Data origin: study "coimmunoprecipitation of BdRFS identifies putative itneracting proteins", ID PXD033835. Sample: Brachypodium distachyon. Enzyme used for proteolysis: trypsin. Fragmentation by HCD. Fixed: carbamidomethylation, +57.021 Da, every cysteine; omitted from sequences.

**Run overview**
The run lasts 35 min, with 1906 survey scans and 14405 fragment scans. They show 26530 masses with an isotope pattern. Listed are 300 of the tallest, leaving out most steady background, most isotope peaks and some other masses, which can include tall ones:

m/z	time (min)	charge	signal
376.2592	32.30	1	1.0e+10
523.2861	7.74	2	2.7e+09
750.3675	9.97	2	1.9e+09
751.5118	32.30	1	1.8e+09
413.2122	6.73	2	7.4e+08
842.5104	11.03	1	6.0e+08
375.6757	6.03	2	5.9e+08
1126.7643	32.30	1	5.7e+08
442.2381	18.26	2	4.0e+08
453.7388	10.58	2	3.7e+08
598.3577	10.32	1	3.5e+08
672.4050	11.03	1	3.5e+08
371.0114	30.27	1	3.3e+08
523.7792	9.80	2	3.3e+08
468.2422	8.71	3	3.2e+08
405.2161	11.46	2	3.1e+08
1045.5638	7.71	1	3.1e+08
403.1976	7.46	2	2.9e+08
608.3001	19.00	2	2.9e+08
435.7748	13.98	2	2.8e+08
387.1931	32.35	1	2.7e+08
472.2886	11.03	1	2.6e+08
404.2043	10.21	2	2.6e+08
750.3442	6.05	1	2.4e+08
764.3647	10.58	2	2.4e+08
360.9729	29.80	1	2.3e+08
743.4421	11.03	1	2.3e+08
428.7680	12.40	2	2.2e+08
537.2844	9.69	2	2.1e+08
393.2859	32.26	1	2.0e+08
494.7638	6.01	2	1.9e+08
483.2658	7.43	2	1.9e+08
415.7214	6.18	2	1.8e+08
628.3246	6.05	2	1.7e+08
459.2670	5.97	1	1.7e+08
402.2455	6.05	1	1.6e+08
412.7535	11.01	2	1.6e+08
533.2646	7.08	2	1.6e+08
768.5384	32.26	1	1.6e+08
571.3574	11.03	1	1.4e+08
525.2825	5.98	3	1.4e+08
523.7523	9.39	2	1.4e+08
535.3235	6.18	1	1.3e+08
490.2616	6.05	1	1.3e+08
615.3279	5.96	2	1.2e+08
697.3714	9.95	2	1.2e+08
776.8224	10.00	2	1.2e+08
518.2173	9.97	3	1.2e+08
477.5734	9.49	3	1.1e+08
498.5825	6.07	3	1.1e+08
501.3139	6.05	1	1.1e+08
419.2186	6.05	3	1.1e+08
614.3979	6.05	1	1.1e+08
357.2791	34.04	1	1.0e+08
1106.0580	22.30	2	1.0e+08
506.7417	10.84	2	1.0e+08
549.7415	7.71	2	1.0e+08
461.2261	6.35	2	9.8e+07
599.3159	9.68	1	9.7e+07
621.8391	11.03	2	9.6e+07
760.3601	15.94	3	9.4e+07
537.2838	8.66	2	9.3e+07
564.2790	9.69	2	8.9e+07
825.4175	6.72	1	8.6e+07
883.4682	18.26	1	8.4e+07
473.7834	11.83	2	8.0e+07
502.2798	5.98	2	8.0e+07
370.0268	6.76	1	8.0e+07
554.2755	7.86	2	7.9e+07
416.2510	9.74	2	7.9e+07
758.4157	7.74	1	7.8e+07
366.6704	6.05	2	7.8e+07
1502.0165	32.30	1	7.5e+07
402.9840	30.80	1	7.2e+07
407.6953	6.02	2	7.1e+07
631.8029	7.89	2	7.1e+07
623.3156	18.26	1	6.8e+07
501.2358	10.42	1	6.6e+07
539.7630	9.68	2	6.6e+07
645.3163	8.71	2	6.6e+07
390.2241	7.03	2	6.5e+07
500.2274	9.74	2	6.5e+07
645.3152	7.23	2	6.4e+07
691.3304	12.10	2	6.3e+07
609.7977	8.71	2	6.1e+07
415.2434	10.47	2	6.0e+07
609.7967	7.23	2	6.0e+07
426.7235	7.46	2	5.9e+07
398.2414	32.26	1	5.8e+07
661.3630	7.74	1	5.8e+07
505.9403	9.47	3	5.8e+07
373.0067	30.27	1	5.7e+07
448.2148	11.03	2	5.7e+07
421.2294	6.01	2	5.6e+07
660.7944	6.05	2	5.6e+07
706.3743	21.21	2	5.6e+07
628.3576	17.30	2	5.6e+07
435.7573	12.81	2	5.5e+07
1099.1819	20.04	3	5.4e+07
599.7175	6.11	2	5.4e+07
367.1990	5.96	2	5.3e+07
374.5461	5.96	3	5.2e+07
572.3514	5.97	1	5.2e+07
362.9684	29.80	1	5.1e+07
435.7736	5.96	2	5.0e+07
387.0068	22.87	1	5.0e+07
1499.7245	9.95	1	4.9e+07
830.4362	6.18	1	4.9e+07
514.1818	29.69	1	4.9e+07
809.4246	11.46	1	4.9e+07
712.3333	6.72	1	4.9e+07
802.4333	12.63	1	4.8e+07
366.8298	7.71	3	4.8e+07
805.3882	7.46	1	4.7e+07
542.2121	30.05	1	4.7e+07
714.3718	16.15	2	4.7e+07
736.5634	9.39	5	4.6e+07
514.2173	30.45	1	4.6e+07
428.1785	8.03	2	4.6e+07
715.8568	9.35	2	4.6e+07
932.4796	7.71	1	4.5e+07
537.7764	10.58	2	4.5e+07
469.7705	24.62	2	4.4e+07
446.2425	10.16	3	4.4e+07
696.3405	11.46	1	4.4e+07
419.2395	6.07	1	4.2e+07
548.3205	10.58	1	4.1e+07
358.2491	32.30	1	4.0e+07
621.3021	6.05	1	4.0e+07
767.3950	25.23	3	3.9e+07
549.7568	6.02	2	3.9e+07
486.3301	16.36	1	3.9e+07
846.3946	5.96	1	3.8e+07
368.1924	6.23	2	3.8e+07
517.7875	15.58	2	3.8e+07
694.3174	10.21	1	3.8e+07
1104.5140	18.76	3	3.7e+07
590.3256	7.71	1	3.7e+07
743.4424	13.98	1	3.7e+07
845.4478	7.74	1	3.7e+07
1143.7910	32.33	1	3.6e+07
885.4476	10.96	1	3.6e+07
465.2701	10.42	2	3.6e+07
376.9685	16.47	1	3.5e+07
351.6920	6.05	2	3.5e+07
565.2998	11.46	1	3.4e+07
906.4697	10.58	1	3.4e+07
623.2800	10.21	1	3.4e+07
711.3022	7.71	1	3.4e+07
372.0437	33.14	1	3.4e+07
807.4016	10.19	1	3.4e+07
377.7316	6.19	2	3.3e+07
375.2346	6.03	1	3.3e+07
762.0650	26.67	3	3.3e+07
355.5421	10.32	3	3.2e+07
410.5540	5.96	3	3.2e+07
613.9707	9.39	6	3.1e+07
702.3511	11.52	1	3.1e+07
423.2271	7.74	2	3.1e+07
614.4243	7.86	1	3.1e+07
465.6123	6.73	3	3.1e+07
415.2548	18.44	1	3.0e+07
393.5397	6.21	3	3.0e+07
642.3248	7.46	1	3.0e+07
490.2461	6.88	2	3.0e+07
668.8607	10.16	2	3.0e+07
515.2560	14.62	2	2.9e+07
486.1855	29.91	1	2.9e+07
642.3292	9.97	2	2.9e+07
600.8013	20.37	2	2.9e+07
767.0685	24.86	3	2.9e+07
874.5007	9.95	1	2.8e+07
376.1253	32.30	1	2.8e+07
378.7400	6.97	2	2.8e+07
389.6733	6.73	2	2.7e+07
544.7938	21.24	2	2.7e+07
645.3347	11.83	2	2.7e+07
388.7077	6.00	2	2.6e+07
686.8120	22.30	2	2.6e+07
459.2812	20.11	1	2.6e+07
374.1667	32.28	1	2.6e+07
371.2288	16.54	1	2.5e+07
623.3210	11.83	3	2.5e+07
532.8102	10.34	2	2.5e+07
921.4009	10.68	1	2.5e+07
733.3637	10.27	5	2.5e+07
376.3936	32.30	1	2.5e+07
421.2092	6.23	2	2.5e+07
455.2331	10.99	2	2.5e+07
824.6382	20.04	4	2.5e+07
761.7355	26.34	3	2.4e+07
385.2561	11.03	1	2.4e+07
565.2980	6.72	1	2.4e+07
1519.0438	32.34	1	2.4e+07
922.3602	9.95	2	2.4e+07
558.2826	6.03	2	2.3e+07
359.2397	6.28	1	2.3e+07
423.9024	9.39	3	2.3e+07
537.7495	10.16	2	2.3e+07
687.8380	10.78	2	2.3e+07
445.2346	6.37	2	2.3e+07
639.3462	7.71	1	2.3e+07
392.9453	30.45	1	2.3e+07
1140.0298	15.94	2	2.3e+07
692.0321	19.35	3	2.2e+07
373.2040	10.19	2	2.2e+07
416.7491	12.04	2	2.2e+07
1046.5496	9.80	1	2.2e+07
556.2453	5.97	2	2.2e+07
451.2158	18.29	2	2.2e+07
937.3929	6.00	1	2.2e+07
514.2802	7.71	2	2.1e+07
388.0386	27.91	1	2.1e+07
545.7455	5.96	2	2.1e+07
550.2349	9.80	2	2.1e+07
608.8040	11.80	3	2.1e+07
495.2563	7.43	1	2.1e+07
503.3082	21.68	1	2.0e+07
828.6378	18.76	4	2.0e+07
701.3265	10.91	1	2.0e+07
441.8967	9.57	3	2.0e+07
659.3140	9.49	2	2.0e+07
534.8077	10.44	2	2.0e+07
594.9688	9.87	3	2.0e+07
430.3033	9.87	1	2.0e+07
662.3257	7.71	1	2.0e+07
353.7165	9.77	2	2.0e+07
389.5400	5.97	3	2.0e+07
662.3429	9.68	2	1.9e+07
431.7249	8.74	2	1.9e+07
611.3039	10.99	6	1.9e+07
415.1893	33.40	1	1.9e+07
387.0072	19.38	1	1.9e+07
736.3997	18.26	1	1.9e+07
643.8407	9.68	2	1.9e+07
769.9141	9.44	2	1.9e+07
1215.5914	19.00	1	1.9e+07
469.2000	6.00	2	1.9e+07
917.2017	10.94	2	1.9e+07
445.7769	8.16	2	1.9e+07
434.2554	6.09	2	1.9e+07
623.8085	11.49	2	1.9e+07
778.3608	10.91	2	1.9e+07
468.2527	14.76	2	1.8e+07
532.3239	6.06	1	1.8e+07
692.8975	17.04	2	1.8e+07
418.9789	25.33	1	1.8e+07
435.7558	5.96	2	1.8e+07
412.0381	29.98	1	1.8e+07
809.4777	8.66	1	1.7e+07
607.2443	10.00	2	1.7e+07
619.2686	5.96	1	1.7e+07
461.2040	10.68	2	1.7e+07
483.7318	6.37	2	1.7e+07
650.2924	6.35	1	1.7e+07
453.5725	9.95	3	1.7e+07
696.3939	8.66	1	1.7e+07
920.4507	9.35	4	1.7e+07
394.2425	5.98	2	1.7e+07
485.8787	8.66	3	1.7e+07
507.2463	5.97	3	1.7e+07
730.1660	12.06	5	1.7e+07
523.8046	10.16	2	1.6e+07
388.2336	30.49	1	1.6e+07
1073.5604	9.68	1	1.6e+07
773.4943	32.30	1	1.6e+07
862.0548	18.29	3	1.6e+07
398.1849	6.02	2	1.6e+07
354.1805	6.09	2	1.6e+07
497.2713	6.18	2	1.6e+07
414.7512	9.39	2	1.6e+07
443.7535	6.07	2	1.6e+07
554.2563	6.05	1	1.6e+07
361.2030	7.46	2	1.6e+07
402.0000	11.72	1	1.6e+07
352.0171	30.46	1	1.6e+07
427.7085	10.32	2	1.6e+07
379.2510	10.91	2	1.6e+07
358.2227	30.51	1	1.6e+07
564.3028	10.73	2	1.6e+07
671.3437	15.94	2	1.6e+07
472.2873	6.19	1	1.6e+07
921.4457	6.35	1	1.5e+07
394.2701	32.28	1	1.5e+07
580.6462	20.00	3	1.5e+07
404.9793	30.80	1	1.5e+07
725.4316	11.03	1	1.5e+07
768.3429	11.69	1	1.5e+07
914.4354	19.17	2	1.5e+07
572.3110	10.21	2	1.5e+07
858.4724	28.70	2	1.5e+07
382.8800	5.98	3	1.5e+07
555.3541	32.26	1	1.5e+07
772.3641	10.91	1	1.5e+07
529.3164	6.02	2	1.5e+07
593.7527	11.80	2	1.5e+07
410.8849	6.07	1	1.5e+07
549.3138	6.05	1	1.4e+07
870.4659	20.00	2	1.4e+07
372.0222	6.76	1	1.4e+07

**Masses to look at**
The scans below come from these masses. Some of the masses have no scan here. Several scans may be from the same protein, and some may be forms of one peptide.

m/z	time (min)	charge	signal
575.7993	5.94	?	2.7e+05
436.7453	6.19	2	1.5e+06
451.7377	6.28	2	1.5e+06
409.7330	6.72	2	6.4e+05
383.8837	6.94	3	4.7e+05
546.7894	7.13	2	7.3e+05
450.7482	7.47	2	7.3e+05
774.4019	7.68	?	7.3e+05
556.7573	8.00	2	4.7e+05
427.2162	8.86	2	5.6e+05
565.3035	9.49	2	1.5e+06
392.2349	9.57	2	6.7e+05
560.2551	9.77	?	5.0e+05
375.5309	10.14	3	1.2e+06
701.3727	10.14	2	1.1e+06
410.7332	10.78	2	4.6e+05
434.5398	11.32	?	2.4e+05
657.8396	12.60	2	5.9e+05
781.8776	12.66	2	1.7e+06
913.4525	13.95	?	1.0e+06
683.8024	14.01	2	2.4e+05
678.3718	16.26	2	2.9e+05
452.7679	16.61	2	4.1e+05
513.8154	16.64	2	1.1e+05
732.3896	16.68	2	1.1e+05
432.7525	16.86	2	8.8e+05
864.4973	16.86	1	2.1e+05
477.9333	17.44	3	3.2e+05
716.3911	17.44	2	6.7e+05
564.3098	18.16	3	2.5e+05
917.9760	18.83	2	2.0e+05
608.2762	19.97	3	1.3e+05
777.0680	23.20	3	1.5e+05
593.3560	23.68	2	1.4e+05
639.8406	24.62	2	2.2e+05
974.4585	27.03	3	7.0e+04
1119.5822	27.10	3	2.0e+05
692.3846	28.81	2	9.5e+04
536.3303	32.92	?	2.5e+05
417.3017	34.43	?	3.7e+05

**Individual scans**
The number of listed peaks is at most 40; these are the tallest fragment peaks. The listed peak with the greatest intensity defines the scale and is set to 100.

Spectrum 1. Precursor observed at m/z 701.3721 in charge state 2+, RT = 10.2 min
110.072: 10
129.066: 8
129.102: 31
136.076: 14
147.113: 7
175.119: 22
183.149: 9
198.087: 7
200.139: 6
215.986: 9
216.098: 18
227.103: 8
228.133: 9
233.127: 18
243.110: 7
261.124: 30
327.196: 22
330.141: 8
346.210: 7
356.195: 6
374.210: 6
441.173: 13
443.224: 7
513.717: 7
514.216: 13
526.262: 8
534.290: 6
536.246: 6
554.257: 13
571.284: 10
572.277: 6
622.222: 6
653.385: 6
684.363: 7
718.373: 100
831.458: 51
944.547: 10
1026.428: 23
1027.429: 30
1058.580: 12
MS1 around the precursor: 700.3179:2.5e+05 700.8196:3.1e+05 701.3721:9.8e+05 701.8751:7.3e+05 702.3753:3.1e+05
What each peak is:
* 147.11 = y1+
* 346.21 = y4+
* 534.29 = y6+
* 718.37 = y8+
* 831.46 = y9+
* 944.55 = y10+
* 1058.58 = y11+
* 129.07 = b2+
* 216.10 = b3+
* 571.28 = b6+
* 684.36 = b7+
* 129.10 = y1-H2O+
* 200.14 = y2-H2O+
* 198.09 = b3-H2O+
* 441.17 = b5-NH3+
* 554.26 = b6-NH3+
* 228.13 = internal-NI
* 243.11 = internal-QN
* 330.14 = internal-SQN
* 356.20 = internal-QNI
* 443.22 = internal-SQNI
Possible sequences:
  GASQNIIPSSTGAAK (prob. 0.99)

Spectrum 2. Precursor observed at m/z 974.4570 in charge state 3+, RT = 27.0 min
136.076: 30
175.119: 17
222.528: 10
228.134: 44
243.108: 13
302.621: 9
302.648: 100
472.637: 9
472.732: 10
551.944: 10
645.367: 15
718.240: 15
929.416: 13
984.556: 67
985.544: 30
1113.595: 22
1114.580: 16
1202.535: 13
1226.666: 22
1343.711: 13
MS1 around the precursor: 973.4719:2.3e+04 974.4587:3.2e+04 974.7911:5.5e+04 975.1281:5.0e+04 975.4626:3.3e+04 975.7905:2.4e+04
What each peak is:
* 175.12 = y1+
* 645.37 = y6+
* 984.56 = y9+
* 1113.60 = y10+
* 1226.67 = y11+
* 228.13 = b2+
* 243.11 = internal-NAG
* 136.08 = imm Y
Possible sequences:
  INAGYYGYYDDEDGVLEPLEAAAEKR (prob. 0.60)
  none of these (prob. 0.40)

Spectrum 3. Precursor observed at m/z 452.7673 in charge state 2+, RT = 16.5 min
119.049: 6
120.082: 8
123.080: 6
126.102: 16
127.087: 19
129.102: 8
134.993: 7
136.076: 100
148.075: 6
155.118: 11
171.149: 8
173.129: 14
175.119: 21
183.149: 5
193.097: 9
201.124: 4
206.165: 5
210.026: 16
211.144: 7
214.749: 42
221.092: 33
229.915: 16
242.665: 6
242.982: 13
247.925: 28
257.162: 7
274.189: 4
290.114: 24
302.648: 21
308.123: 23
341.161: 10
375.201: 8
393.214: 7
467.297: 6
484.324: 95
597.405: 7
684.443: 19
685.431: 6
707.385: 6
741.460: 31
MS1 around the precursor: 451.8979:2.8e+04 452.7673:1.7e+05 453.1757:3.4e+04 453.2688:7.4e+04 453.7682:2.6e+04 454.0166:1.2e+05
What each peak is:
* 175.12 = y1+
* 274.19 = y2+
* 484.32 = y4+
* 242.67 = y4++
* 597.41 = y5+
* 684.44 = y6+
* 741.46 = y7+
* 221.09 = b2+
* 308.12 = b3+
* 257.16 = y2-NH3+
* 467.30 = y4-NH3+
* 290.11 = b3-H2O+
* 193.10 = a2+
* 173.13 = internal-SI-CO
* 183.15 = internal-IP-CO
* 201.12 = internal-SI
* 211.14 = internal-IP
* 136.08 = imm Y
Possible sequences:
  YGSIPIVR (prob. 0.99)

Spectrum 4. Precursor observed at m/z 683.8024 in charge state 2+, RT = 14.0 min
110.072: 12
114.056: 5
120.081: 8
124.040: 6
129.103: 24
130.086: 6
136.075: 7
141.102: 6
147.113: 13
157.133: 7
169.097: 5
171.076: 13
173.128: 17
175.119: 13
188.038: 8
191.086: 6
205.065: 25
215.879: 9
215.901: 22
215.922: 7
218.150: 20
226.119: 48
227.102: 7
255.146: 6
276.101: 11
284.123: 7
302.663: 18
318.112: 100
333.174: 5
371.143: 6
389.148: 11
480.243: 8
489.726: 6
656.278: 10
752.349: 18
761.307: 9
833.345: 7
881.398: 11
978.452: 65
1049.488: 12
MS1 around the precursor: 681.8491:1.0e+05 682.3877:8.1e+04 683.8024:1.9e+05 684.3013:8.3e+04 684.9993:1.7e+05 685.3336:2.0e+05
What each peak is:
* 147.11 = y1+
* 218.15 = y2+
* 333.17 = y3+
* 480.24 = y4+
* 752.35 = y7+
* 881.40 = y8+
* 978.45 = y9+
* 489.73 = y9++
* 1049.49 = y10+
* 114.06 = b1+
* 171.08 = b2+
* 318.11 = b3+
* 389.15 = b4+
* 129.10 = y1-H2O+
* 130.09 = y1-NH3+
* 371.14 = b4-H2O+
* 141.10 = internal-AP-CO
* 169.10 = internal-AP
* 205.07 = internal-GM[Oxidation]
* 227.10 = internal-PE
* 276.10 = internal-GM[Oxidation]A
* 284.12 = internal-PEG
* 120.08 = imm F
Possible sequences:
  [Acetyl]-AGM[Oxidation]APEGSQFDAK (prob. 0.99)

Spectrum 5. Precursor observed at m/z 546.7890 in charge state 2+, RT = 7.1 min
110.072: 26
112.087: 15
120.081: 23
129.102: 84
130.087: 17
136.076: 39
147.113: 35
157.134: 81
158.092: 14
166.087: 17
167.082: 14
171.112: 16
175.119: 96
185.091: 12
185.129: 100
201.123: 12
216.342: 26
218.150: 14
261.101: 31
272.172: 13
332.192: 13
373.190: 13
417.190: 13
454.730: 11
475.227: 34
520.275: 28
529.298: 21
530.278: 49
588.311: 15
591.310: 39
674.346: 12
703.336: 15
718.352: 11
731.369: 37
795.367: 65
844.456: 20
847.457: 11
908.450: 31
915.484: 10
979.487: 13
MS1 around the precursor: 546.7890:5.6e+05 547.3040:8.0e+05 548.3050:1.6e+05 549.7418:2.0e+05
What each peak is:
* 147.11 = y1+
* 218.15 = y2+
* 332.19 = y4+
* 520.28 = y6+
* 591.31 = y7+
* 795.37 = y9+
* 908.45 = y10+
* 454.73 = y10++
* 979.49 = y11+
* 185.13 = b2+
* 129.10 = y1-H2O+
* 130.09 = y1-NH3+
* 201.12 = y2-NH3+
* 674.35 = y8-CH4SO+
* 731.37 = y9-CH4SO+
* 844.46 = y10-CH4SO+
* 915.48 = y11-CH4SO+
* 157.13 = a2+
* 171.11 = internal-LG
Possible sequences:
  IALGM[Oxidation]ASTGGAK (prob. 0.99)

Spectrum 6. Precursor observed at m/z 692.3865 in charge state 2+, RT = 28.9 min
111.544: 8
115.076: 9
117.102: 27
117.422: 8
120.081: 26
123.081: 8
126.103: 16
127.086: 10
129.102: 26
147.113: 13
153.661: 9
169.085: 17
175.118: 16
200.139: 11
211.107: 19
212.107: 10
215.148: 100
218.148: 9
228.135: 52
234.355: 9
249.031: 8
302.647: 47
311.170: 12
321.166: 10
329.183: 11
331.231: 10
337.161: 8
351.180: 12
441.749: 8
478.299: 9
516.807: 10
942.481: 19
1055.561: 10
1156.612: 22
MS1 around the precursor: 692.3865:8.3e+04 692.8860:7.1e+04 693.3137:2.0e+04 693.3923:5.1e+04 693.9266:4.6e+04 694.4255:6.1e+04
What each peak is:
* 147.11 = y1+
* 218.15 = y2+
* 331.23 = y3+
* 478.30 = y4+
* 942.48 = y8+
* 1055.56 = y9+
* 1156.61 = y10+
* 228.14 = b2+
* 329.18 = b3+
* 129.10 = y1-H2O+
* 211.11 = b2-NH3+
* 311.17 = b3-H2O+
* 200.14 = a2+
* 120.08 = imm F
Possible sequences:
  VQTLSFTEFLAK (prob. 0.99)

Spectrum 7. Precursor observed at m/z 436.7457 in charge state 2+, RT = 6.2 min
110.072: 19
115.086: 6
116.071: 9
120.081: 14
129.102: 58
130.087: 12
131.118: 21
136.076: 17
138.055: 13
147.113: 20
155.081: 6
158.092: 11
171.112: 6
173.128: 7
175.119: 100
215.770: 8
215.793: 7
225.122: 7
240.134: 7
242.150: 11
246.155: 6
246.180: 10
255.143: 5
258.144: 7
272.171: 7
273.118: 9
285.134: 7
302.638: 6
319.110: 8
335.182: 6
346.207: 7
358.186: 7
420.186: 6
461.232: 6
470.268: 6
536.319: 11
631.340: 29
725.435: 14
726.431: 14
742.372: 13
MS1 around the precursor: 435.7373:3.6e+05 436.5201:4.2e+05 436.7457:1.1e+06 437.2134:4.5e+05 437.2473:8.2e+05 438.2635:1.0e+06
What each peak is:
* 147.11 = y1+
* 346.21 = y3+
* 461.23 = y4+
* 631.34 = y6+
* 242.15 = b2+
* 129.10 = y1-H2O+
* 130.09 = y1-NH3+
* 258.14 = y2-NH3+
* 742.37 = y7-NH3+
* 225.12 = b2-NH3+
Possible sequences:
  LQGLDAQK (prob. 0.85)
  none of these (prob. 0.15)

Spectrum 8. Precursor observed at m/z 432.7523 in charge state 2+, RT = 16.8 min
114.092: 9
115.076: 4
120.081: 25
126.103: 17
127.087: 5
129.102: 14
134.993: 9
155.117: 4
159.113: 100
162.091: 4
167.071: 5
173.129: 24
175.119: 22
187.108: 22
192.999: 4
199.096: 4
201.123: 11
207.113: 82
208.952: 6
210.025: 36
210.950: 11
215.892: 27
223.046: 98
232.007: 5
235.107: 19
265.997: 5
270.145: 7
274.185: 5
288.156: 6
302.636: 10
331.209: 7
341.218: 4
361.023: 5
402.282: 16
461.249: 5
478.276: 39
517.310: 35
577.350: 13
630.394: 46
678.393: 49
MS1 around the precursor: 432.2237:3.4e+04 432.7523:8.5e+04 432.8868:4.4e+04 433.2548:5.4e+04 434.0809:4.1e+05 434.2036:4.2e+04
What each peak is:
* 175.12 = y1+
* 274.19 = y2+
* 331.21 = y3+
* 478.28 = y4+
* 577.35 = y5+
* 678.39 = y6+
* 187.11 = b2+
* 288.16 = b3+
* 461.25 = y4-NH3+
* 270.15 = b3-H2O+
* 159.11 = a2+
* 120.08 = imm F
Possible sequences:
  SVTVFGVR (prob. 0.99)

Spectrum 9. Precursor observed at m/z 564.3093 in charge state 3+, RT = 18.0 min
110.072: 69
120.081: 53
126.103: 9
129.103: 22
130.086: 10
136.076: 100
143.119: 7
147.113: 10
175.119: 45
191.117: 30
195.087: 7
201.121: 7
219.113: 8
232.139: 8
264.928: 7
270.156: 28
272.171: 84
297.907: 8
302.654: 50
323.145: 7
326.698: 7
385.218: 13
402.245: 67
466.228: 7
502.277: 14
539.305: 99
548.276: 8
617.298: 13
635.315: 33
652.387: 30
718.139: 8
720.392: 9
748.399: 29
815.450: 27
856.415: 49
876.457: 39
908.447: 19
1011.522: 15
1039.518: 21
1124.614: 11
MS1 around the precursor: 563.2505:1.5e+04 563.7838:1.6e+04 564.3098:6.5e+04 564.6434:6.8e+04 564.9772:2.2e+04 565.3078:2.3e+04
What each peak is:
* 175.12 = y1+
* 232.14 = y2+
* 402.25 = y4+
* 539.31 = y5+
* 270.16 = y5++
* 652.39 = y6+
* 326.70 = y6++
* 815.45 = y7+
* 385.22 = b3+
* 548.28 = b4+
* 635.32 = b5+
* 748.40 = b6+
* 876.46 = b7+
* 1039.52 = b8+
* 617.30 = b5-H2O+
* 1011.52 = a8+
* 195.09 = internal-HG
* 201.12 = internal-SL
* 110.07 = imm H
* 136.08 = imm Y
Possible sequences:
  RVEYSLQYIHGIGR (prob. 0.99)

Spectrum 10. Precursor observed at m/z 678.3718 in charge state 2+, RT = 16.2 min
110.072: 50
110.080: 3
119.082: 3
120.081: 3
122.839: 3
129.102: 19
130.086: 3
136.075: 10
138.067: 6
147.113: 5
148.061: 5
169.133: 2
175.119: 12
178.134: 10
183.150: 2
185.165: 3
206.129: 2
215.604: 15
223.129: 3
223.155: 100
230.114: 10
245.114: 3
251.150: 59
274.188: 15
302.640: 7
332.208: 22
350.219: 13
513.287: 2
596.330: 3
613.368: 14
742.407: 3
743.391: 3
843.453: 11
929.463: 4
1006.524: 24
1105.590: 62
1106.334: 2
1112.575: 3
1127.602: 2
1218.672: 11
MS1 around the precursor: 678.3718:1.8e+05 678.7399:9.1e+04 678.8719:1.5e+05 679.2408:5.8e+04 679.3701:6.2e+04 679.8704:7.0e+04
What each peak is:
* 175.12 = y1+
* 274.19 = y2+
* 613.37 = y5+
* 742.41 = y6+
* 843.45 = y7+
* 1006.52 = y8+
* 1105.59 = y9+
* 1218.67 = y10+
* 251.15 = b2+
* 350.22 = b3+
* 513.29 = b4+
* 332.21 = b3-H2O+
* 223.16 = a2+
* 110.07 = imm H
* 136.08 = imm Y
Possible sequences:
  HIVYTEPLEVR (prob. 0.99)

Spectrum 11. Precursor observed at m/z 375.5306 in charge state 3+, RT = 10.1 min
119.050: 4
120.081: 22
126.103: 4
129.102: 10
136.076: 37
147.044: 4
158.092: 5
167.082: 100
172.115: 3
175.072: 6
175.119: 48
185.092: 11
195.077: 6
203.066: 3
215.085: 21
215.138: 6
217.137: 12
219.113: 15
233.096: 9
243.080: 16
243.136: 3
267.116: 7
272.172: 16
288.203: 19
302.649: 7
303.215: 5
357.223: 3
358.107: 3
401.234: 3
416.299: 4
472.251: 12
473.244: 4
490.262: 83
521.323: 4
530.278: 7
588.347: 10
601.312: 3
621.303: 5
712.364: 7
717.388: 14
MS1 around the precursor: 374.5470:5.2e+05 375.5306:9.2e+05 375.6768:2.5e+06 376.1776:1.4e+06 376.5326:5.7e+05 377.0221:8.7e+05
What each peak is:
* 175.12 = y1+
* 303.22 = y2+
* 416.30 = y3+
* 588.35 = y5+
* 717.39 = y6+
* 158.09 = y1-NH3+
* 472.25 = y8-H2O++
* 267.12 = a2+
* 136.08 = imm Y
Possible sequences:
  YMIEGDLKR (prob. 0.99)

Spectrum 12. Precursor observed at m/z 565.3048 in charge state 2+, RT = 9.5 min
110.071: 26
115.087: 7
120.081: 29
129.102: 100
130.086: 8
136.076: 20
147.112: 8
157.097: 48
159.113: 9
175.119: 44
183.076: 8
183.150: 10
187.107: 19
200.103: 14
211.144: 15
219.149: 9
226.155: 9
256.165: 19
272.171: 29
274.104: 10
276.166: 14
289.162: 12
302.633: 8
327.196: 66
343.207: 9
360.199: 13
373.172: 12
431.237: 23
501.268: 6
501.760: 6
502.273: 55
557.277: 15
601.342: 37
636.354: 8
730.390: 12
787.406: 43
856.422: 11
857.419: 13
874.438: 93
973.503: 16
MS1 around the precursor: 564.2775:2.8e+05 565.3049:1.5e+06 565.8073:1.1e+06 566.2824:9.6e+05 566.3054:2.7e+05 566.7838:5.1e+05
What each peak is:
* 175.12 = y1+
* 289.16 = y3+
* 360.20 = y4+
* 431.24 = y5+
* 502.27 = y6+
* 601.34 = y7+
* 730.39 = y8+
* 787.41 = y9+
* 874.44 = y10+
* 973.50 = y11+
* 157.10 = b2+
* 256.17 = b3+
* 856.42 = y10-H2O+
* 857.42 = y10-NH3+
* 129.10 = a2+
* 159.11 = internal-VS-CO
* 187.11 = internal-VS
* 200.10 = internal-AAG
* 274.10 = internal-SGE
* 373.17 = internal-VSGE
Possible sequences:
  GVVSGEVAAAGGR (prob. 0.99)

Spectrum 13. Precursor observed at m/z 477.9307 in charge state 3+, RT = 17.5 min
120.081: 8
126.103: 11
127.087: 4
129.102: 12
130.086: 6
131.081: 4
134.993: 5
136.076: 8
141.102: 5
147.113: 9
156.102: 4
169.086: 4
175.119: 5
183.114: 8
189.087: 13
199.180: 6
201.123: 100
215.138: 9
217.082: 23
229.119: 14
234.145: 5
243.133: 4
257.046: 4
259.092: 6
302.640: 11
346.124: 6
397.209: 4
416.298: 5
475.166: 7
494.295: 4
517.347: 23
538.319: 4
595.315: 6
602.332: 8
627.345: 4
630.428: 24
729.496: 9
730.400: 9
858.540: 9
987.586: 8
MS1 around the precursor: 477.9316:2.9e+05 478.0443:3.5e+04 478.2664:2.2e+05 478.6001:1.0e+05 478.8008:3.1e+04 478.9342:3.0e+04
What each peak is:
* 147.11 = y1+
* 416.30 = y3+
* 517.35 = y4+
* 630.43 = y5+
* 729.50 = y6+
* 858.54 = y7+
* 987.59 = y8+
* 494.30 = y8++
* 602.33 = y10++
* 229.12 = b2+
* 129.10 = y1-H2O+
* 130.09 = y1-NH3+
* 201.12 = a2+
* 189.09 = internal-SE-CO
* 215.14 = internal-IT
* 217.08 = internal-SE
* 259.09 = internal-EE
* 346.12 = internal-SEE
* 475.17 = internal-SEEE
Possible sequences:
  DLSEEEVITLRK (prob. 0.99)

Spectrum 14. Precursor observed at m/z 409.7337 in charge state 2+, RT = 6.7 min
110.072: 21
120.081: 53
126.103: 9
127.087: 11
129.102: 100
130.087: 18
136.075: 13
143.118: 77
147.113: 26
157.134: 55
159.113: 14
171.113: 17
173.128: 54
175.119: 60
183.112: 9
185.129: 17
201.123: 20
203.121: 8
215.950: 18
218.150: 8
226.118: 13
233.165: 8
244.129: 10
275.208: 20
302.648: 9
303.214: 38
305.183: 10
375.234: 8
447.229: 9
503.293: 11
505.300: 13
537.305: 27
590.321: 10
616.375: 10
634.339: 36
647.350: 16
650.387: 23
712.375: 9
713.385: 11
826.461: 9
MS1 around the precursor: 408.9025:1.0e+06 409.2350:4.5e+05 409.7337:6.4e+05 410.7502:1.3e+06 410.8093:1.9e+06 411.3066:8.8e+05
What each peak is:
* 147.11 = y1+
* 218.15 = y2+
* 305.18 = y3+
* 505.30 = y5+
* 634.34 = y6+
* 185.13 = b2+
* 129.10 = y1-H2O+
* 130.09 = y1-NH3+
* 201.12 = y2-NH3+
* 157.13 = a2+
Possible sequences:
  ALESLSAK (prob. 0.90)

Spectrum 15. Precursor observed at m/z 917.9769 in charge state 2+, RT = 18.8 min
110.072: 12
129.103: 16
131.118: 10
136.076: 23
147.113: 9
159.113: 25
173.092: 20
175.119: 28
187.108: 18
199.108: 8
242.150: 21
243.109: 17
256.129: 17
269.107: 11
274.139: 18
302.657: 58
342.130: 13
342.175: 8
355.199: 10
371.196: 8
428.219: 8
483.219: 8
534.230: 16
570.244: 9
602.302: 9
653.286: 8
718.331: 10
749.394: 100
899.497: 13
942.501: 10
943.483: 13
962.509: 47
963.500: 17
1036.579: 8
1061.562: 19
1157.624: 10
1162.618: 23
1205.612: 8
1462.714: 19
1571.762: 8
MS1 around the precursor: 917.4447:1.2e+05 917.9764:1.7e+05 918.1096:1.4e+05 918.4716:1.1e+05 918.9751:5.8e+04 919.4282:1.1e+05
What each peak is:
* 175.12 = y1+
* 602.30 = y5+
* 899.50 = y8+
* 1036.58 = y9+
* 242.15 = b3+
* 371.20 = b4+
* 110.07 = imm H
Possible sequences:
  IGAEIDEAHALLGQNQR (prob. 0.85)
  none of these (prob. 0.15)

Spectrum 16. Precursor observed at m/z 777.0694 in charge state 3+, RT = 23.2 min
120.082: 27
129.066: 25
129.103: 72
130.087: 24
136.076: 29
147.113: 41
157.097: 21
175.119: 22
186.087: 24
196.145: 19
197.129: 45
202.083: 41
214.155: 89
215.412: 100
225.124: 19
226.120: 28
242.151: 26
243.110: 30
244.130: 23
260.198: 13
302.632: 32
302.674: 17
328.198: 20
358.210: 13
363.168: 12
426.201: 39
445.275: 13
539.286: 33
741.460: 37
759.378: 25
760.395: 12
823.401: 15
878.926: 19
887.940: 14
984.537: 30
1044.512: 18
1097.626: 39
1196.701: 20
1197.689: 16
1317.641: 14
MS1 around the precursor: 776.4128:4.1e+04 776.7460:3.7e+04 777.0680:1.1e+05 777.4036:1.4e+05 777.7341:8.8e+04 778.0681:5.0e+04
What each peak is:
* 147.11 = y1+
* 260.20 = y2+
* 445.28 = y4+
* 1317.64 = y12+
* 759.38 = y14++
* 823.40 = y15++
* 1044.51 = y19++
* 242.15 = b2+
* 129.10 = y1-H2O+
* 130.09 = y1-NH3+
* 878.93 = y16-NH3++
* 225.12 = b2-NH3+
* 426.20 = b4-NH3+
* 539.29 = b5-NH3+
* 214.16 = a2+
Possible sequences:
  QISNLQQSISDAEQRGENALK (prob. 0.90)

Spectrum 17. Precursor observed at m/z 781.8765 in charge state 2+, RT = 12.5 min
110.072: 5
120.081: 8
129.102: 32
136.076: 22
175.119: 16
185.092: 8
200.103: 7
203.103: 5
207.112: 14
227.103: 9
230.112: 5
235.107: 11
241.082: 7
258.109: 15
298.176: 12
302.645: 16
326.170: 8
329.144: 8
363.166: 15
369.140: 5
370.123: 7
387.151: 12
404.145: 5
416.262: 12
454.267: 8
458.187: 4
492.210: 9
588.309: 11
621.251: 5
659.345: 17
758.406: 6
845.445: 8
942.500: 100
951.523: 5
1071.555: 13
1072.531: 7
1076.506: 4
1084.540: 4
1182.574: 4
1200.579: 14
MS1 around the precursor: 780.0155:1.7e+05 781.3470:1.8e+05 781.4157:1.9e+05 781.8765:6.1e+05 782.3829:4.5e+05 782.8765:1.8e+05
What each peak is:
* 175.12 = y1+
* 416.26 = y3+
* 588.31 = y5+
* 659.35 = y6+
* 758.41 = y7+
* 845.45 = y8+
* 942.50 = y9+
* 1200.58 = y11+
* 235.11 = b2+
* 363.17 = b3+
* 492.21 = b4+
* 621.25 = b5+
* 1182.57 = y11-H2O+
* 207.11 = a2+
* 185.09 = internal-PS
* 200.10 = internal-AQ
* 227.10 = internal-EP
* 230.11 = internal-QE-CO
* 258.11 = internal-QE
* 329.14 = internal-AQE
* 369.14 = internal-QEE-H2O
* 387.15 = internal-QEE
* 458.19 = internal-AQEE
* 136.08 = imm Y
Possible sequences:
  YAQEEPSVAGDQLR (prob. 0.99)

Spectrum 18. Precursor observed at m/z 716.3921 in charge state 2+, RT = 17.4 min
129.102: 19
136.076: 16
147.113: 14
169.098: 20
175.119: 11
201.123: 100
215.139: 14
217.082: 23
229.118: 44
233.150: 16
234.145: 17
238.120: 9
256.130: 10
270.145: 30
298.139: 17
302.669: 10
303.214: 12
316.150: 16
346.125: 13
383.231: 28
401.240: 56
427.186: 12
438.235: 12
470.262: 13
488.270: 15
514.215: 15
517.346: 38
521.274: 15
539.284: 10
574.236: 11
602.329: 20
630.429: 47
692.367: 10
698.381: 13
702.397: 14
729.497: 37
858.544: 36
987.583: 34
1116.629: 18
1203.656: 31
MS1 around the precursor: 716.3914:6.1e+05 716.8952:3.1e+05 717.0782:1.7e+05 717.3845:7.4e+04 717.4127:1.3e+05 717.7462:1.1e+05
Same neutral mass as scan 13, at another charge and at about the same time. Shared peaks include scan 13's b2+, y1+, y4+, y5+, y6+, y7+, y8+ and y10++.
What each peak is:
* 147.11 = y1+
* 303.21 = y2+
* 517.35 = y4+
* 630.43 = y5+
* 729.50 = y6+
* 858.54 = y7+
* 987.58 = y8+
* 1116.63 = y9+
* 1203.66 = y10+
* 602.33 = y10++
* 229.12 = b2+
* 316.15 = b3+
* 574.24 = b5+
* 129.10 = y1-H2O+
* 298.14 = b3-H2O+
* 427.19 = b4-H2O+
* 201.12 = a2+
* 215.14 = internal-IT
* 217.08 = internal-SE
* 346.13 = internal-SEE
Possible sequences:
  DLSEEEVITLRK (prob. 0.99)

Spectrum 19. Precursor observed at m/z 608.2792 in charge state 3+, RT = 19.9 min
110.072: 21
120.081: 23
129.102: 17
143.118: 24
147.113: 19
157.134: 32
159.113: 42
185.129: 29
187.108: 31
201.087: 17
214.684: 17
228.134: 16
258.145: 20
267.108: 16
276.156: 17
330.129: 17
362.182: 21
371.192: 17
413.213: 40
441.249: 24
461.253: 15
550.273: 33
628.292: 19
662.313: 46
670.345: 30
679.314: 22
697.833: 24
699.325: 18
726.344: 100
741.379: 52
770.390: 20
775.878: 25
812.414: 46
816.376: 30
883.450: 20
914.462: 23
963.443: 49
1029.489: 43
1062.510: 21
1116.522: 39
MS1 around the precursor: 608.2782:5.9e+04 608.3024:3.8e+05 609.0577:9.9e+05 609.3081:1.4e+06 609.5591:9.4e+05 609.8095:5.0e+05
What each peak is: none
Possible sequences: unknown
Several fragments fit a peptide of similar m/z: IAEEVGAAAAVGAGGFVFHEHHEK, 4+, precursor 609.06. Ions: y1+ 147.11, b2+ 185.13, y2+ 276.16, y3+ 413.21, y4+ 550.27, b7+ 670.35, y5+ 679.31, b8+ 741.38, b9+ 812.41, y6+ 816.38, b10+ 883.45, y7+ 963.44, y8+ 1062.51

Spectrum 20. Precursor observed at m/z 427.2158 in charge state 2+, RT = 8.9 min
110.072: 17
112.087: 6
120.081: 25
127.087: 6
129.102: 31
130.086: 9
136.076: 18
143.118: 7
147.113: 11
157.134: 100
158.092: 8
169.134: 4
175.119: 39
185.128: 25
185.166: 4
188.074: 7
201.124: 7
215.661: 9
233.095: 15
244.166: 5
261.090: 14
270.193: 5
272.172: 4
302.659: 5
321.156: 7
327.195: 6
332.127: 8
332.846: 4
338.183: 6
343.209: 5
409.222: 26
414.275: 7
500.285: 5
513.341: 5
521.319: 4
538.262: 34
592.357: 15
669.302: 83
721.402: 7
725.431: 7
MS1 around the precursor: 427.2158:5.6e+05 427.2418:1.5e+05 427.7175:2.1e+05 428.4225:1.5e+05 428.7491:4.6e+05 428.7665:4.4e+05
What each peak is:
* 175.12 = y1+
* 338.18 = y2+
* 409.22 = y3+
* 538.26 = y4+
* 669.30 = y5+
* 185.13 = b2+
* 158.09 = y1-NH3+
* 321.16 = y2-NH3+
* 157.13 = a2+
* 233.10 = internal-ME-CO
* 261.09 = internal-ME
* 332.13 = internal-MEA
* 112.09 = imm R-NH3
* 136.08 = imm Y
Possible sequences:
  AIMEAYR (prob. 0.90)

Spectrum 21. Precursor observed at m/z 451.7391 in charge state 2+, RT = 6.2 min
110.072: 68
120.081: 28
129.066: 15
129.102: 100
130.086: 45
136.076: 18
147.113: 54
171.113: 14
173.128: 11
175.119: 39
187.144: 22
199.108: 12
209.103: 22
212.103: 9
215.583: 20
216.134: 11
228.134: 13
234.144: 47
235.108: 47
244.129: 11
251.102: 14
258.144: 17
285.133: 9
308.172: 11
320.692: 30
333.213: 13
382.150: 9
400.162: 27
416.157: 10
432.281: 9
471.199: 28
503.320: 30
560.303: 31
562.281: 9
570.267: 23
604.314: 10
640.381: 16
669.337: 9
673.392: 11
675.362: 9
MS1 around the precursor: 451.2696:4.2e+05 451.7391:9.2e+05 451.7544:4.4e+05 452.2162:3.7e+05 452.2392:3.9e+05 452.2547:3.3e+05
What each peak is:
* 147.11 = y1+
* 234.14 = y2+
* 333.21 = y3+
* 432.28 = y4+
* 503.32 = y5+
* 640.38 = y6+
* 320.69 = y6++
* 400.16 = b3+
* 471.20 = b4+
* 570.27 = b5+
* 669.34 = b6+
* 129.10 = y1-H2O+
* 130.09 = y1-NH3+
* 216.13 = y2-H2O+
* 382.15 = b3-H2O+
* 235.11 = a2+
* 171.11 = internal-AV
* 209.10 = internal-HA
* 285.13 = internal-FH
* 308.17 = internal-HAV
* 110.07 = imm H
* 120.08 = imm F
Possible sequences:
  DFHAVVSK (prob. 0.99)

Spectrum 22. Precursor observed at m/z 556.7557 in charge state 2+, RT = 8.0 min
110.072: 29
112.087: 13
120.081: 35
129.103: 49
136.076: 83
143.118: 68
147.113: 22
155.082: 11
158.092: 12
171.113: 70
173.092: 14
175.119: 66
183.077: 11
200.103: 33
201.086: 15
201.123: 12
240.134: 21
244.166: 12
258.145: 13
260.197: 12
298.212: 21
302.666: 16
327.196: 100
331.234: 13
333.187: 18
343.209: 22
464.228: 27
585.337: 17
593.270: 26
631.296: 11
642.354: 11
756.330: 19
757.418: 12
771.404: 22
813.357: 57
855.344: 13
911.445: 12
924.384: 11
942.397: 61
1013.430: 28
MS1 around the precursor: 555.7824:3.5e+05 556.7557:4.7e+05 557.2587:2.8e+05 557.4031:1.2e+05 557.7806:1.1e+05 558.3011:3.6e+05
What each peak is:
* 175.12 = y1+
* 333.19 = y3+
* 464.23 = y4+
* 593.27 = y5+
* 756.33 = y6+
* 813.36 = y7+
* 942.40 = y8+
* 1013.43 = y9+
* 171.11 = b2+
* 158.09 = y1-NH3+
* 924.38 = y8-H2O+
* 143.12 = a2+
* 173.09 = internal-AE-CO
* 183.08 = internal-AE-H2O
* 201.09 = internal-AE
* 112.09 = imm R-NH3
* 136.08 = imm Y
Possible sequences:
  VAEGYEMASR (prob. 0.99)

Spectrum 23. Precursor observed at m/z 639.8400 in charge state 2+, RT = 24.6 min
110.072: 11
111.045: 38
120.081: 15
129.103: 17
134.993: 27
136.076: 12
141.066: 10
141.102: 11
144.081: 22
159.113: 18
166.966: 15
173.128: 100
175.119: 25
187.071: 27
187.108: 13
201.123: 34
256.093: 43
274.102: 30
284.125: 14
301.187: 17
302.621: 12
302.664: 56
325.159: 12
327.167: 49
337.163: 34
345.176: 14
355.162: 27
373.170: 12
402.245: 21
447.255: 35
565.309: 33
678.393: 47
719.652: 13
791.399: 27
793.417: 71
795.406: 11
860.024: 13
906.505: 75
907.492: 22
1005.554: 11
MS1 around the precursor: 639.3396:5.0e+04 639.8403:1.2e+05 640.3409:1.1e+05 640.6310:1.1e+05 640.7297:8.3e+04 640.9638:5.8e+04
What each peak is:
* 175.12 = y1+
* 402.25 = y3+
* 565.31 = y4+
* 678.39 = y5+
* 793.42 = y6+
* 906.51 = y7+
* 187.07 = b2+
* 274.10 = b3+
* 373.17 = b4+
* 256.09 = b3-H2O+
* 355.16 = b4-H2O+
* 345.18 = a4+
* 136.08 = imm Y
Possible sequences:
  ADSVIDLYLNR (prob. 0.99)

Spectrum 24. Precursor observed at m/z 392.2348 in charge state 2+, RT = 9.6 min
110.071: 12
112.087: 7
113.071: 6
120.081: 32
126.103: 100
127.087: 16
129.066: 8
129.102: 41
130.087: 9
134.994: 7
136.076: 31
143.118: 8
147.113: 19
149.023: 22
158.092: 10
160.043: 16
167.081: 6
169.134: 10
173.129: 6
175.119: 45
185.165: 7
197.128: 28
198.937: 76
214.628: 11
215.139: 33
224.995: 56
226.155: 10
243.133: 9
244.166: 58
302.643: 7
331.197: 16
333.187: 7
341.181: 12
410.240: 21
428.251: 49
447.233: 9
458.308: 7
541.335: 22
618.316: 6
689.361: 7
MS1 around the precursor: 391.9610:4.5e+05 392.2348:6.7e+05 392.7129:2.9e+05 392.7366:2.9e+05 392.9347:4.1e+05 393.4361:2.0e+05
What each peak is:
* 147.11 = y1+
* 244.17 = y2+
* 331.20 = y3+
* 428.25 = y4+
* 214.63 = y4++
* 541.34 = y5+
* 243.13 = b2+
* 129.10 = y1-H2O+
* 130.09 = y1-NH3+
* 226.16 = y2-H2O+
* 410.24 = y4-H2O+
* 215.14 = a2+
Possible sequences:
  EILPSPK (prob. 0.95)

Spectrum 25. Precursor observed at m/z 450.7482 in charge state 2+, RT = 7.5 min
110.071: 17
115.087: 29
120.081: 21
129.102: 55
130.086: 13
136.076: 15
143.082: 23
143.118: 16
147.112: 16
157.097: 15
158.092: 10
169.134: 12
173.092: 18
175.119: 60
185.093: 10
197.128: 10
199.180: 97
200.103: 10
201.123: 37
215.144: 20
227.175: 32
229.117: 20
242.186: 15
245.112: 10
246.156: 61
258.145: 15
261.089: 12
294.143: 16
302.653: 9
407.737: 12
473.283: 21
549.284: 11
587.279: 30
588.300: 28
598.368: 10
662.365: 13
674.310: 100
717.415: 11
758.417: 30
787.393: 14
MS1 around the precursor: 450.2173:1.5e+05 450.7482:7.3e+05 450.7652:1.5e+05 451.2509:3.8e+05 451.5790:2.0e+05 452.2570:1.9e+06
What each peak is:
* 175.12 = y1+
* 246.16 = y2+
* 587.28 = y5+
* 294.14 = y5++
* 674.31 = y6+
* 787.39 = y7+
* 227.18 = b2+
* 158.09 = y1-NH3+
* 199.18 = a2+
* 157.10 = internal-SP-CO
* 185.09 = internal-SP
* 201.12 = internal-IS
Possible sequences:
  IISPEDAR (prob. 0.90)

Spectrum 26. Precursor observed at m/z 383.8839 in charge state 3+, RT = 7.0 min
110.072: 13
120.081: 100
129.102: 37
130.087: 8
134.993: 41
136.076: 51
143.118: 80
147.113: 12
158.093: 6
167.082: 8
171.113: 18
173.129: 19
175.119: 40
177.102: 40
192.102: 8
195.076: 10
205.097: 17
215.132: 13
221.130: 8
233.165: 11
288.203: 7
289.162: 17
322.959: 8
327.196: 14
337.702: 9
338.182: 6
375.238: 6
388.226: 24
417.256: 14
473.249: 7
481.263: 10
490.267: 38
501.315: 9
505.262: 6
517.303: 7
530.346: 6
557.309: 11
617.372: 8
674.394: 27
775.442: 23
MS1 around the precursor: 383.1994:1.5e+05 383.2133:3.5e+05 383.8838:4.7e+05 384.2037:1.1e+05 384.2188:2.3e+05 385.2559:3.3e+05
What each peak is:
* 175.12 = y1+
* 337.70 = y6++
* 775.44 = y7+
* 388.23 = y7++
* 490.27 = y9++
* 171.11 = b2+
* 674.39 = b7+
* 158.09 = y1-NH3+
* 481.26 = y9-H2O++
* 557.31 = b6-H2O+
* 143.12 = a2+
* 177.10 = internal-GF-CO
* 205.10 = internal-GF
* 120.08 = imm F
Possible sequences:
  AVGFTVVPGFR (prob. 0.60)
  none of these (prob. 0.40)

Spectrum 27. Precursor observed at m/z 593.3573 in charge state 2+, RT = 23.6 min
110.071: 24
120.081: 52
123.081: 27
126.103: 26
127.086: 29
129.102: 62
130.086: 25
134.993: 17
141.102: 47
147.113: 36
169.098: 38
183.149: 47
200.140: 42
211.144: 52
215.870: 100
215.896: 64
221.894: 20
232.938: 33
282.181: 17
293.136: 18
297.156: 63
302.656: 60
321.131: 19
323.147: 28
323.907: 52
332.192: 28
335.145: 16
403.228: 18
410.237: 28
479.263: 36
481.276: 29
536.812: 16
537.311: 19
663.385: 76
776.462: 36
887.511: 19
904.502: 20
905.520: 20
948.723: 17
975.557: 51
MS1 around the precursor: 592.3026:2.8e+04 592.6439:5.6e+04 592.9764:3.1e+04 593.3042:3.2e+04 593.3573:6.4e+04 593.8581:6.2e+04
What each peak is:
* 147.11 = y1+
* 332.19 = y3+
* 479.26 = y4+
* 663.39 = y6+
* 776.46 = y7+
* 975.56 = y9+
* 536.81 = y10++
* 211.14 = b2+
* 282.18 = b3+
* 410.24 = b4+
* 129.10 = y1-H2O+
* 130.09 = y1-NH3+
* 887.51 = y8-NH3+
* 183.15 = a2+
* 297.16 = internal-PAQ
* 481.28 = internal-PAQIA
* 120.08 = imm F
* 537.31 = y10++ M+1
Possible sequences:
  LPAQIAIFGQK (prob. 0.99)

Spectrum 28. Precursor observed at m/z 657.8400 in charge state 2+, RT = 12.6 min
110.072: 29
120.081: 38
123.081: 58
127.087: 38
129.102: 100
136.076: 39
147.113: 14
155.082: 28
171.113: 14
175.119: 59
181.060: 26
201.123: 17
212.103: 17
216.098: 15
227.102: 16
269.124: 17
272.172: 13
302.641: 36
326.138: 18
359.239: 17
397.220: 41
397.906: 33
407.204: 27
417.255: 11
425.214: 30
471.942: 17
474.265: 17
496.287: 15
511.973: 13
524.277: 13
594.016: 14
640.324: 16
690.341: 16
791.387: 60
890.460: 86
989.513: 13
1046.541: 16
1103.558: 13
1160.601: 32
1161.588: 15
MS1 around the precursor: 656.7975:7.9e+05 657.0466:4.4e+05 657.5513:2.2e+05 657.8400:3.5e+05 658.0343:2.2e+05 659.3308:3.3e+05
What each peak is:
* 175.12 = y1+
* 359.24 = y3+
* 474.27 = y4+
* 690.34 = y6+
* 791.39 = y7+
* 890.46 = y8+
* 989.51 = y9+
* 1046.54 = y10+
* 1103.56 = y11+
* 1160.60 = y12+
* 155.08 = b2+
* 212.10 = b3+
* 269.12 = b4+
* 425.21 = b6+
* 524.28 = b7+
* 407.20 = b6-H2O+
* 127.09 = a2+
* 397.22 = a6+
* 496.29 = a7+
* 201.12 = internal-VT
Possible sequences:
  GPGGGVVTTDDALR (prob. 0.99)

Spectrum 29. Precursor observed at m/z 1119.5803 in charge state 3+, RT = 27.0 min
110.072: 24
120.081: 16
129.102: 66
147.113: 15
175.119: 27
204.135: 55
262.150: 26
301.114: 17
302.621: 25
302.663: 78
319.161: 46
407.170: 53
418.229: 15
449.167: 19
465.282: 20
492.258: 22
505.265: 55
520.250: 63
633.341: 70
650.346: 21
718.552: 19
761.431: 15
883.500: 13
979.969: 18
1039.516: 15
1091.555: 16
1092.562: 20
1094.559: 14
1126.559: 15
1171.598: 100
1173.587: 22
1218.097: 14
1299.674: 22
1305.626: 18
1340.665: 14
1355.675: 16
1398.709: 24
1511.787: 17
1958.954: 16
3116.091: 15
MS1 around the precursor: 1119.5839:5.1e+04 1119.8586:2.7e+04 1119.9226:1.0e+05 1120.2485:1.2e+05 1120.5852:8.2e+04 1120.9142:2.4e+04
What each peak is:
* 147.11 = y1+
* 204.14 = y2+
* 319.16 = y3+
* 418.23 = y4+
* 505.27 = y5+
* 1171.60 = y12+
* 1299.67 = y13+
* 650.35 = y13++
* 407.17 = b4+
* 520.25 = b5+
* 633.34 = b6+
* 761.43 = b7+
* 1039.52 = b9+
* 1126.56 = b10+
* 1340.67 = b12+
* 1958.95 = b18+
* 979.97 = b18++
* 129.10 = y1-H2O+
* 492.26 = a5+
* 301.11 = internal-DNA
* 449.17 = internal-FDAD
* 110.07 = imm H
* 120.08 = imm F
Possible sequences:
  [Gln->pyro-Glu]-QASHLLKYDSTLGIFDADVKPVGDNAISVDGK (prob. 0.90)

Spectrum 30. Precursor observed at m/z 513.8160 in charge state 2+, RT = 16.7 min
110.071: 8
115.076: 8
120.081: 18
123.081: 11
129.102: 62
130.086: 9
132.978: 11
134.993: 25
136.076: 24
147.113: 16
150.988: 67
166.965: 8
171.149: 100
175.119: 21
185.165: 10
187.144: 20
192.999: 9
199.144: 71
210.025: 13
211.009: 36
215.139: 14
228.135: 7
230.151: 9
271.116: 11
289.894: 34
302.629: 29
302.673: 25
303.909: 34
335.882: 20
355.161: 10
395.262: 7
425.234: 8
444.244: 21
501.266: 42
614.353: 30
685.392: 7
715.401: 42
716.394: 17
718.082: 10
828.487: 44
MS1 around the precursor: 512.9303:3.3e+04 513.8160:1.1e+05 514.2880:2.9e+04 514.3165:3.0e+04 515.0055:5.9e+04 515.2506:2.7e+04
What each peak is:
* 147.11 = y1+
* 444.24 = y4+
* 501.27 = y5+
* 614.35 = y6+
* 715.40 = y7+
* 828.49 = y8+
* 199.14 = b2+
* 129.10 = y1-H2O+
* 130.09 = y1-NH3+
* 395.26 = b4-H2O+
* 171.15 = a2+
* 355.16 = internal-GPAE
Possible sequences:
  VVITIGPAEK (prob. 0.99)

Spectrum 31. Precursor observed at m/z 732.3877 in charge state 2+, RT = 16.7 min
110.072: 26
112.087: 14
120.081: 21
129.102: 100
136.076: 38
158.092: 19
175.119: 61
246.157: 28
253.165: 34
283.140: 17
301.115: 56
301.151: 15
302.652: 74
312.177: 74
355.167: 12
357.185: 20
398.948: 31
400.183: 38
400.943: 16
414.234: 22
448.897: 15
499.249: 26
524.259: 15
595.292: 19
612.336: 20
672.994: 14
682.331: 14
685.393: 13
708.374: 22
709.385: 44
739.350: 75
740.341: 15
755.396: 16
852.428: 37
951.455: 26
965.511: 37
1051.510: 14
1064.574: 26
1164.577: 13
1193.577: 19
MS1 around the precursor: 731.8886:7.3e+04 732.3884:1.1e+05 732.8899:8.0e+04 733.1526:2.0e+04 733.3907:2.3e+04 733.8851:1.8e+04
What each peak is:
* 175.12 = y1+
* 312.18 = y2+
* 524.26 = y4+
* 595.29 = y5+
* 682.33 = y6+
* 739.35 = y7+
* 852.43 = y8+
* 965.51 = y9+
* 1064.57 = y10+
* 301.12 = b3+
* 400.18 = b4+
* 499.25 = b5+
* 612.34 = b6+
* 158.09 = y1-NH3+
* 110.07 = imm H
* 112.09 = imm R-NH3
Possible sequences:
  N[Deamidated]GQVVLLGSAPDHR (prob. 0.95)
  NGQ[Deamidated]VVLLGSAPDHR (prob. 0.05)
These differ only in where the modification sits.

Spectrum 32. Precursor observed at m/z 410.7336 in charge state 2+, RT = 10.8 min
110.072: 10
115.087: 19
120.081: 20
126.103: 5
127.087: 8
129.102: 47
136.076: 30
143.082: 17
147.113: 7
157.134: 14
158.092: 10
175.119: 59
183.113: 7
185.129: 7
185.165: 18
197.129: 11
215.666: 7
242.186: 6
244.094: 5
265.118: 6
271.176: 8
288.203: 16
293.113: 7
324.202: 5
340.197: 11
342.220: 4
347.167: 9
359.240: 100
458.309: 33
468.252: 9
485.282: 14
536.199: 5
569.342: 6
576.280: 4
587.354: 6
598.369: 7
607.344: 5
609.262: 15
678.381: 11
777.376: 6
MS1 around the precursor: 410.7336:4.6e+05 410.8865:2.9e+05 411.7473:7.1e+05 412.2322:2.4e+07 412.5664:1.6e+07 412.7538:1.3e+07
What each peak is:
* 147.11 = y1+
* 607.34 = y5+
* 678.38 = y6+
* 143.08 = b2+
* 129.10 = y1-H2O+
* 242.19 = y2-H2O+
* 115.09 = a2+
* 120.08 = imm F
Possible sequences:
  AAAAEFLK (prob. 0.90)

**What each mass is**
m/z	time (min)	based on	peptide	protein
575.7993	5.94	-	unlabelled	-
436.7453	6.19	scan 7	LQGLDAQK	T-complex protein 1 subunit epsilon (I1GXY2)
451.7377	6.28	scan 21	DFHAVVSK	starch synthase (I1J204)
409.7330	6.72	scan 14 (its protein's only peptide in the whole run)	ALESLSAK	PWI domain-containing protein (I1H719) (rests on one peptide)
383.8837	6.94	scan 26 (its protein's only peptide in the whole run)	AVGFTVVPGFR (uncertain)	Uncharacterized protein (I1HD39), if the peptide is right (rests on one peptide)
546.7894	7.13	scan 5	IALGM[Oxidation]ASTGGAK	SKI-interacting protein SKIP SNW domain-containing protein (I1IEZ7)
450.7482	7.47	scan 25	IISPEDAR	NAD(P)-binding domain-containing protein (I1HKH5)
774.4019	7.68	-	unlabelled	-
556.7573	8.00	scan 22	VAEGYEMASR	T-complex protein 1 subunit epsilon (I1GXY2)
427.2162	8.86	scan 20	AIMEAYR	starch synthase (I1J204)
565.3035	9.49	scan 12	GVVSGEVAAAGGR	Pre-mRNA-splicing factor ISY1 (I1IBB5)
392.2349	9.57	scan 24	EILPSPK	SKI-interacting protein SKIP SNW domain-containing protein (I1IEZ7)
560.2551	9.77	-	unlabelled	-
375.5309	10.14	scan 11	YMIEGDLKR	30S ribosomal protein S13, chloroplastic (I1GP27)
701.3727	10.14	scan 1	GASQNIIPSSTGAAK	a variant or close relative of Glyceraldehyde-3-phosphate dehydrogenase (I1I0M3)
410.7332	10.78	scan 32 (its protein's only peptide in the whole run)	AAAAEFLK	Salt stress root protein RS1 (I1HDL9) (rests on one peptide)
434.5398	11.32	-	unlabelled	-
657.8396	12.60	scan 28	GPGGGVVTTDDALR	NAD(P)-binding domain-containing protein (I1HKH5)
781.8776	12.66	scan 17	YAQEEPSVAGDQLR	starch synthase (I1J204)
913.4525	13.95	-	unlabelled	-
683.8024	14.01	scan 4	[Acetyl]-AGM[Oxidation]APEGSQFDAK	RNA helicase (I1GWP1)
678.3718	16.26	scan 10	HIVYTEPLEVR	starch synthase (I1J204)
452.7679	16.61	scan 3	YGSIPIVR	starch synthase (I1J204)
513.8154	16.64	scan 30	VVITIGPAEK	NAD(P)-binding domain-containing protein (I1HKH5)
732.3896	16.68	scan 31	N[Deamidated]GQVVLLGSAPDHR (site uncertain)	starch synthase (I1J204)
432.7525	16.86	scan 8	SVTVFGVR	Glyceraldehyde-3-phosphate dehydrogenase (I1I0M3)
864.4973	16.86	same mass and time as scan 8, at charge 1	SVTVFGVR	Glyceraldehyde-3-phosphate dehydrogenase (I1I0M3)
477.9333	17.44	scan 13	DLSEEEVITLRK	30S ribosomal protein S13, chloroplastic (I1GP27)
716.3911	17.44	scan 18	DLSEEEVITLRK	30S ribosomal protein S13, chloroplastic (I1GP27)
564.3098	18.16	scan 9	RVEYSLQYIHGIGR	30S ribosomal protein S13, chloroplastic (I1GP27)
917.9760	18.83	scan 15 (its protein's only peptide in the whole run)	IGAEIDEAHALLGQNQR	Protein FLX-like 1 (I1GU39) (rests on one peptide)
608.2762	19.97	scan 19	unlabelled	-
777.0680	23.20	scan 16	QISNLQQSISDAEQRGENALK	KRT1 of Homo sapiens (or a close relative), a contaminant
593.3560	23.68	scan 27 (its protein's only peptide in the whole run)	LPAQIAIFGQK	Plastid lipid-associated protein/fibrillin conserved domain-containing protein (I1I6H9) (rests on one peptide)
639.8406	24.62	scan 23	ADSVIDLYLNR	starch synthase (I1J204)
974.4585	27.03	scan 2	INAGYYGYYDDEDGVLEPLEAAAEKR (uncertain)	Pre-mRNA-splicing factor ISY1 (I1IBB5), if the peptide is right
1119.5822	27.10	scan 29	[Gln->pyro-Glu]-QASHLLKYDSTLGIFDADVKPVGDNAISVDGK	Glyceraldehyde-3-phosphate dehydrogenase (A0A0Q3GPX9)
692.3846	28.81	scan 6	VQTLSFTEFLAK	NAD(P)-binding domain-containing protein (I1HKH5)
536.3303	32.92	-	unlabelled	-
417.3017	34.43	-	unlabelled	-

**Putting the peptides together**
- Scans 1 and 8: 2 peptides of Glyceraldehyde-3-phosphate dehydrogenase (LOC100845915, I1I0M3) or of its close relatives.
- Scans 3, 10, 17, 20, 21, 23 and 31: 7 peptides of starch synthase (LOC100825259, I1J204). These scans cover residues 337-350, 401-411, 532-538, 662-669, 727-737, 1117-1130 and 1190-1197 of its 1285 residues.
- Scans 5 and 24: 2 peptides of SKI-interacting protein SKIP SNW domain-containing protein (LOC100840735, I1IEZ7). These scans cover residues 6-12 and 441-452 of its 610 residues.
- Scans 6, 25, 28 and 30: 4 peptides of NAD(P)-binding domain-containing protein (LOC100821004, I1HKH5). These scans cover residues 132-139, 164-187 and 234-245 of its 491 residues.
- Scans 7 and 22: 2 peptides of T-complex protein 1 subunit epsilon (LOC100840600, I1GXY2). These scans cover residues 24-31 and 129-138 of its 535 residues.
- Scans 9, 11, 13 and 18: 3 peptides of 30S ribosomal protein S13, chloroplastic (LOC100833335, I1GP27). These scans cover residues 59-72, 91-102 and 107-115 of its 171 residues.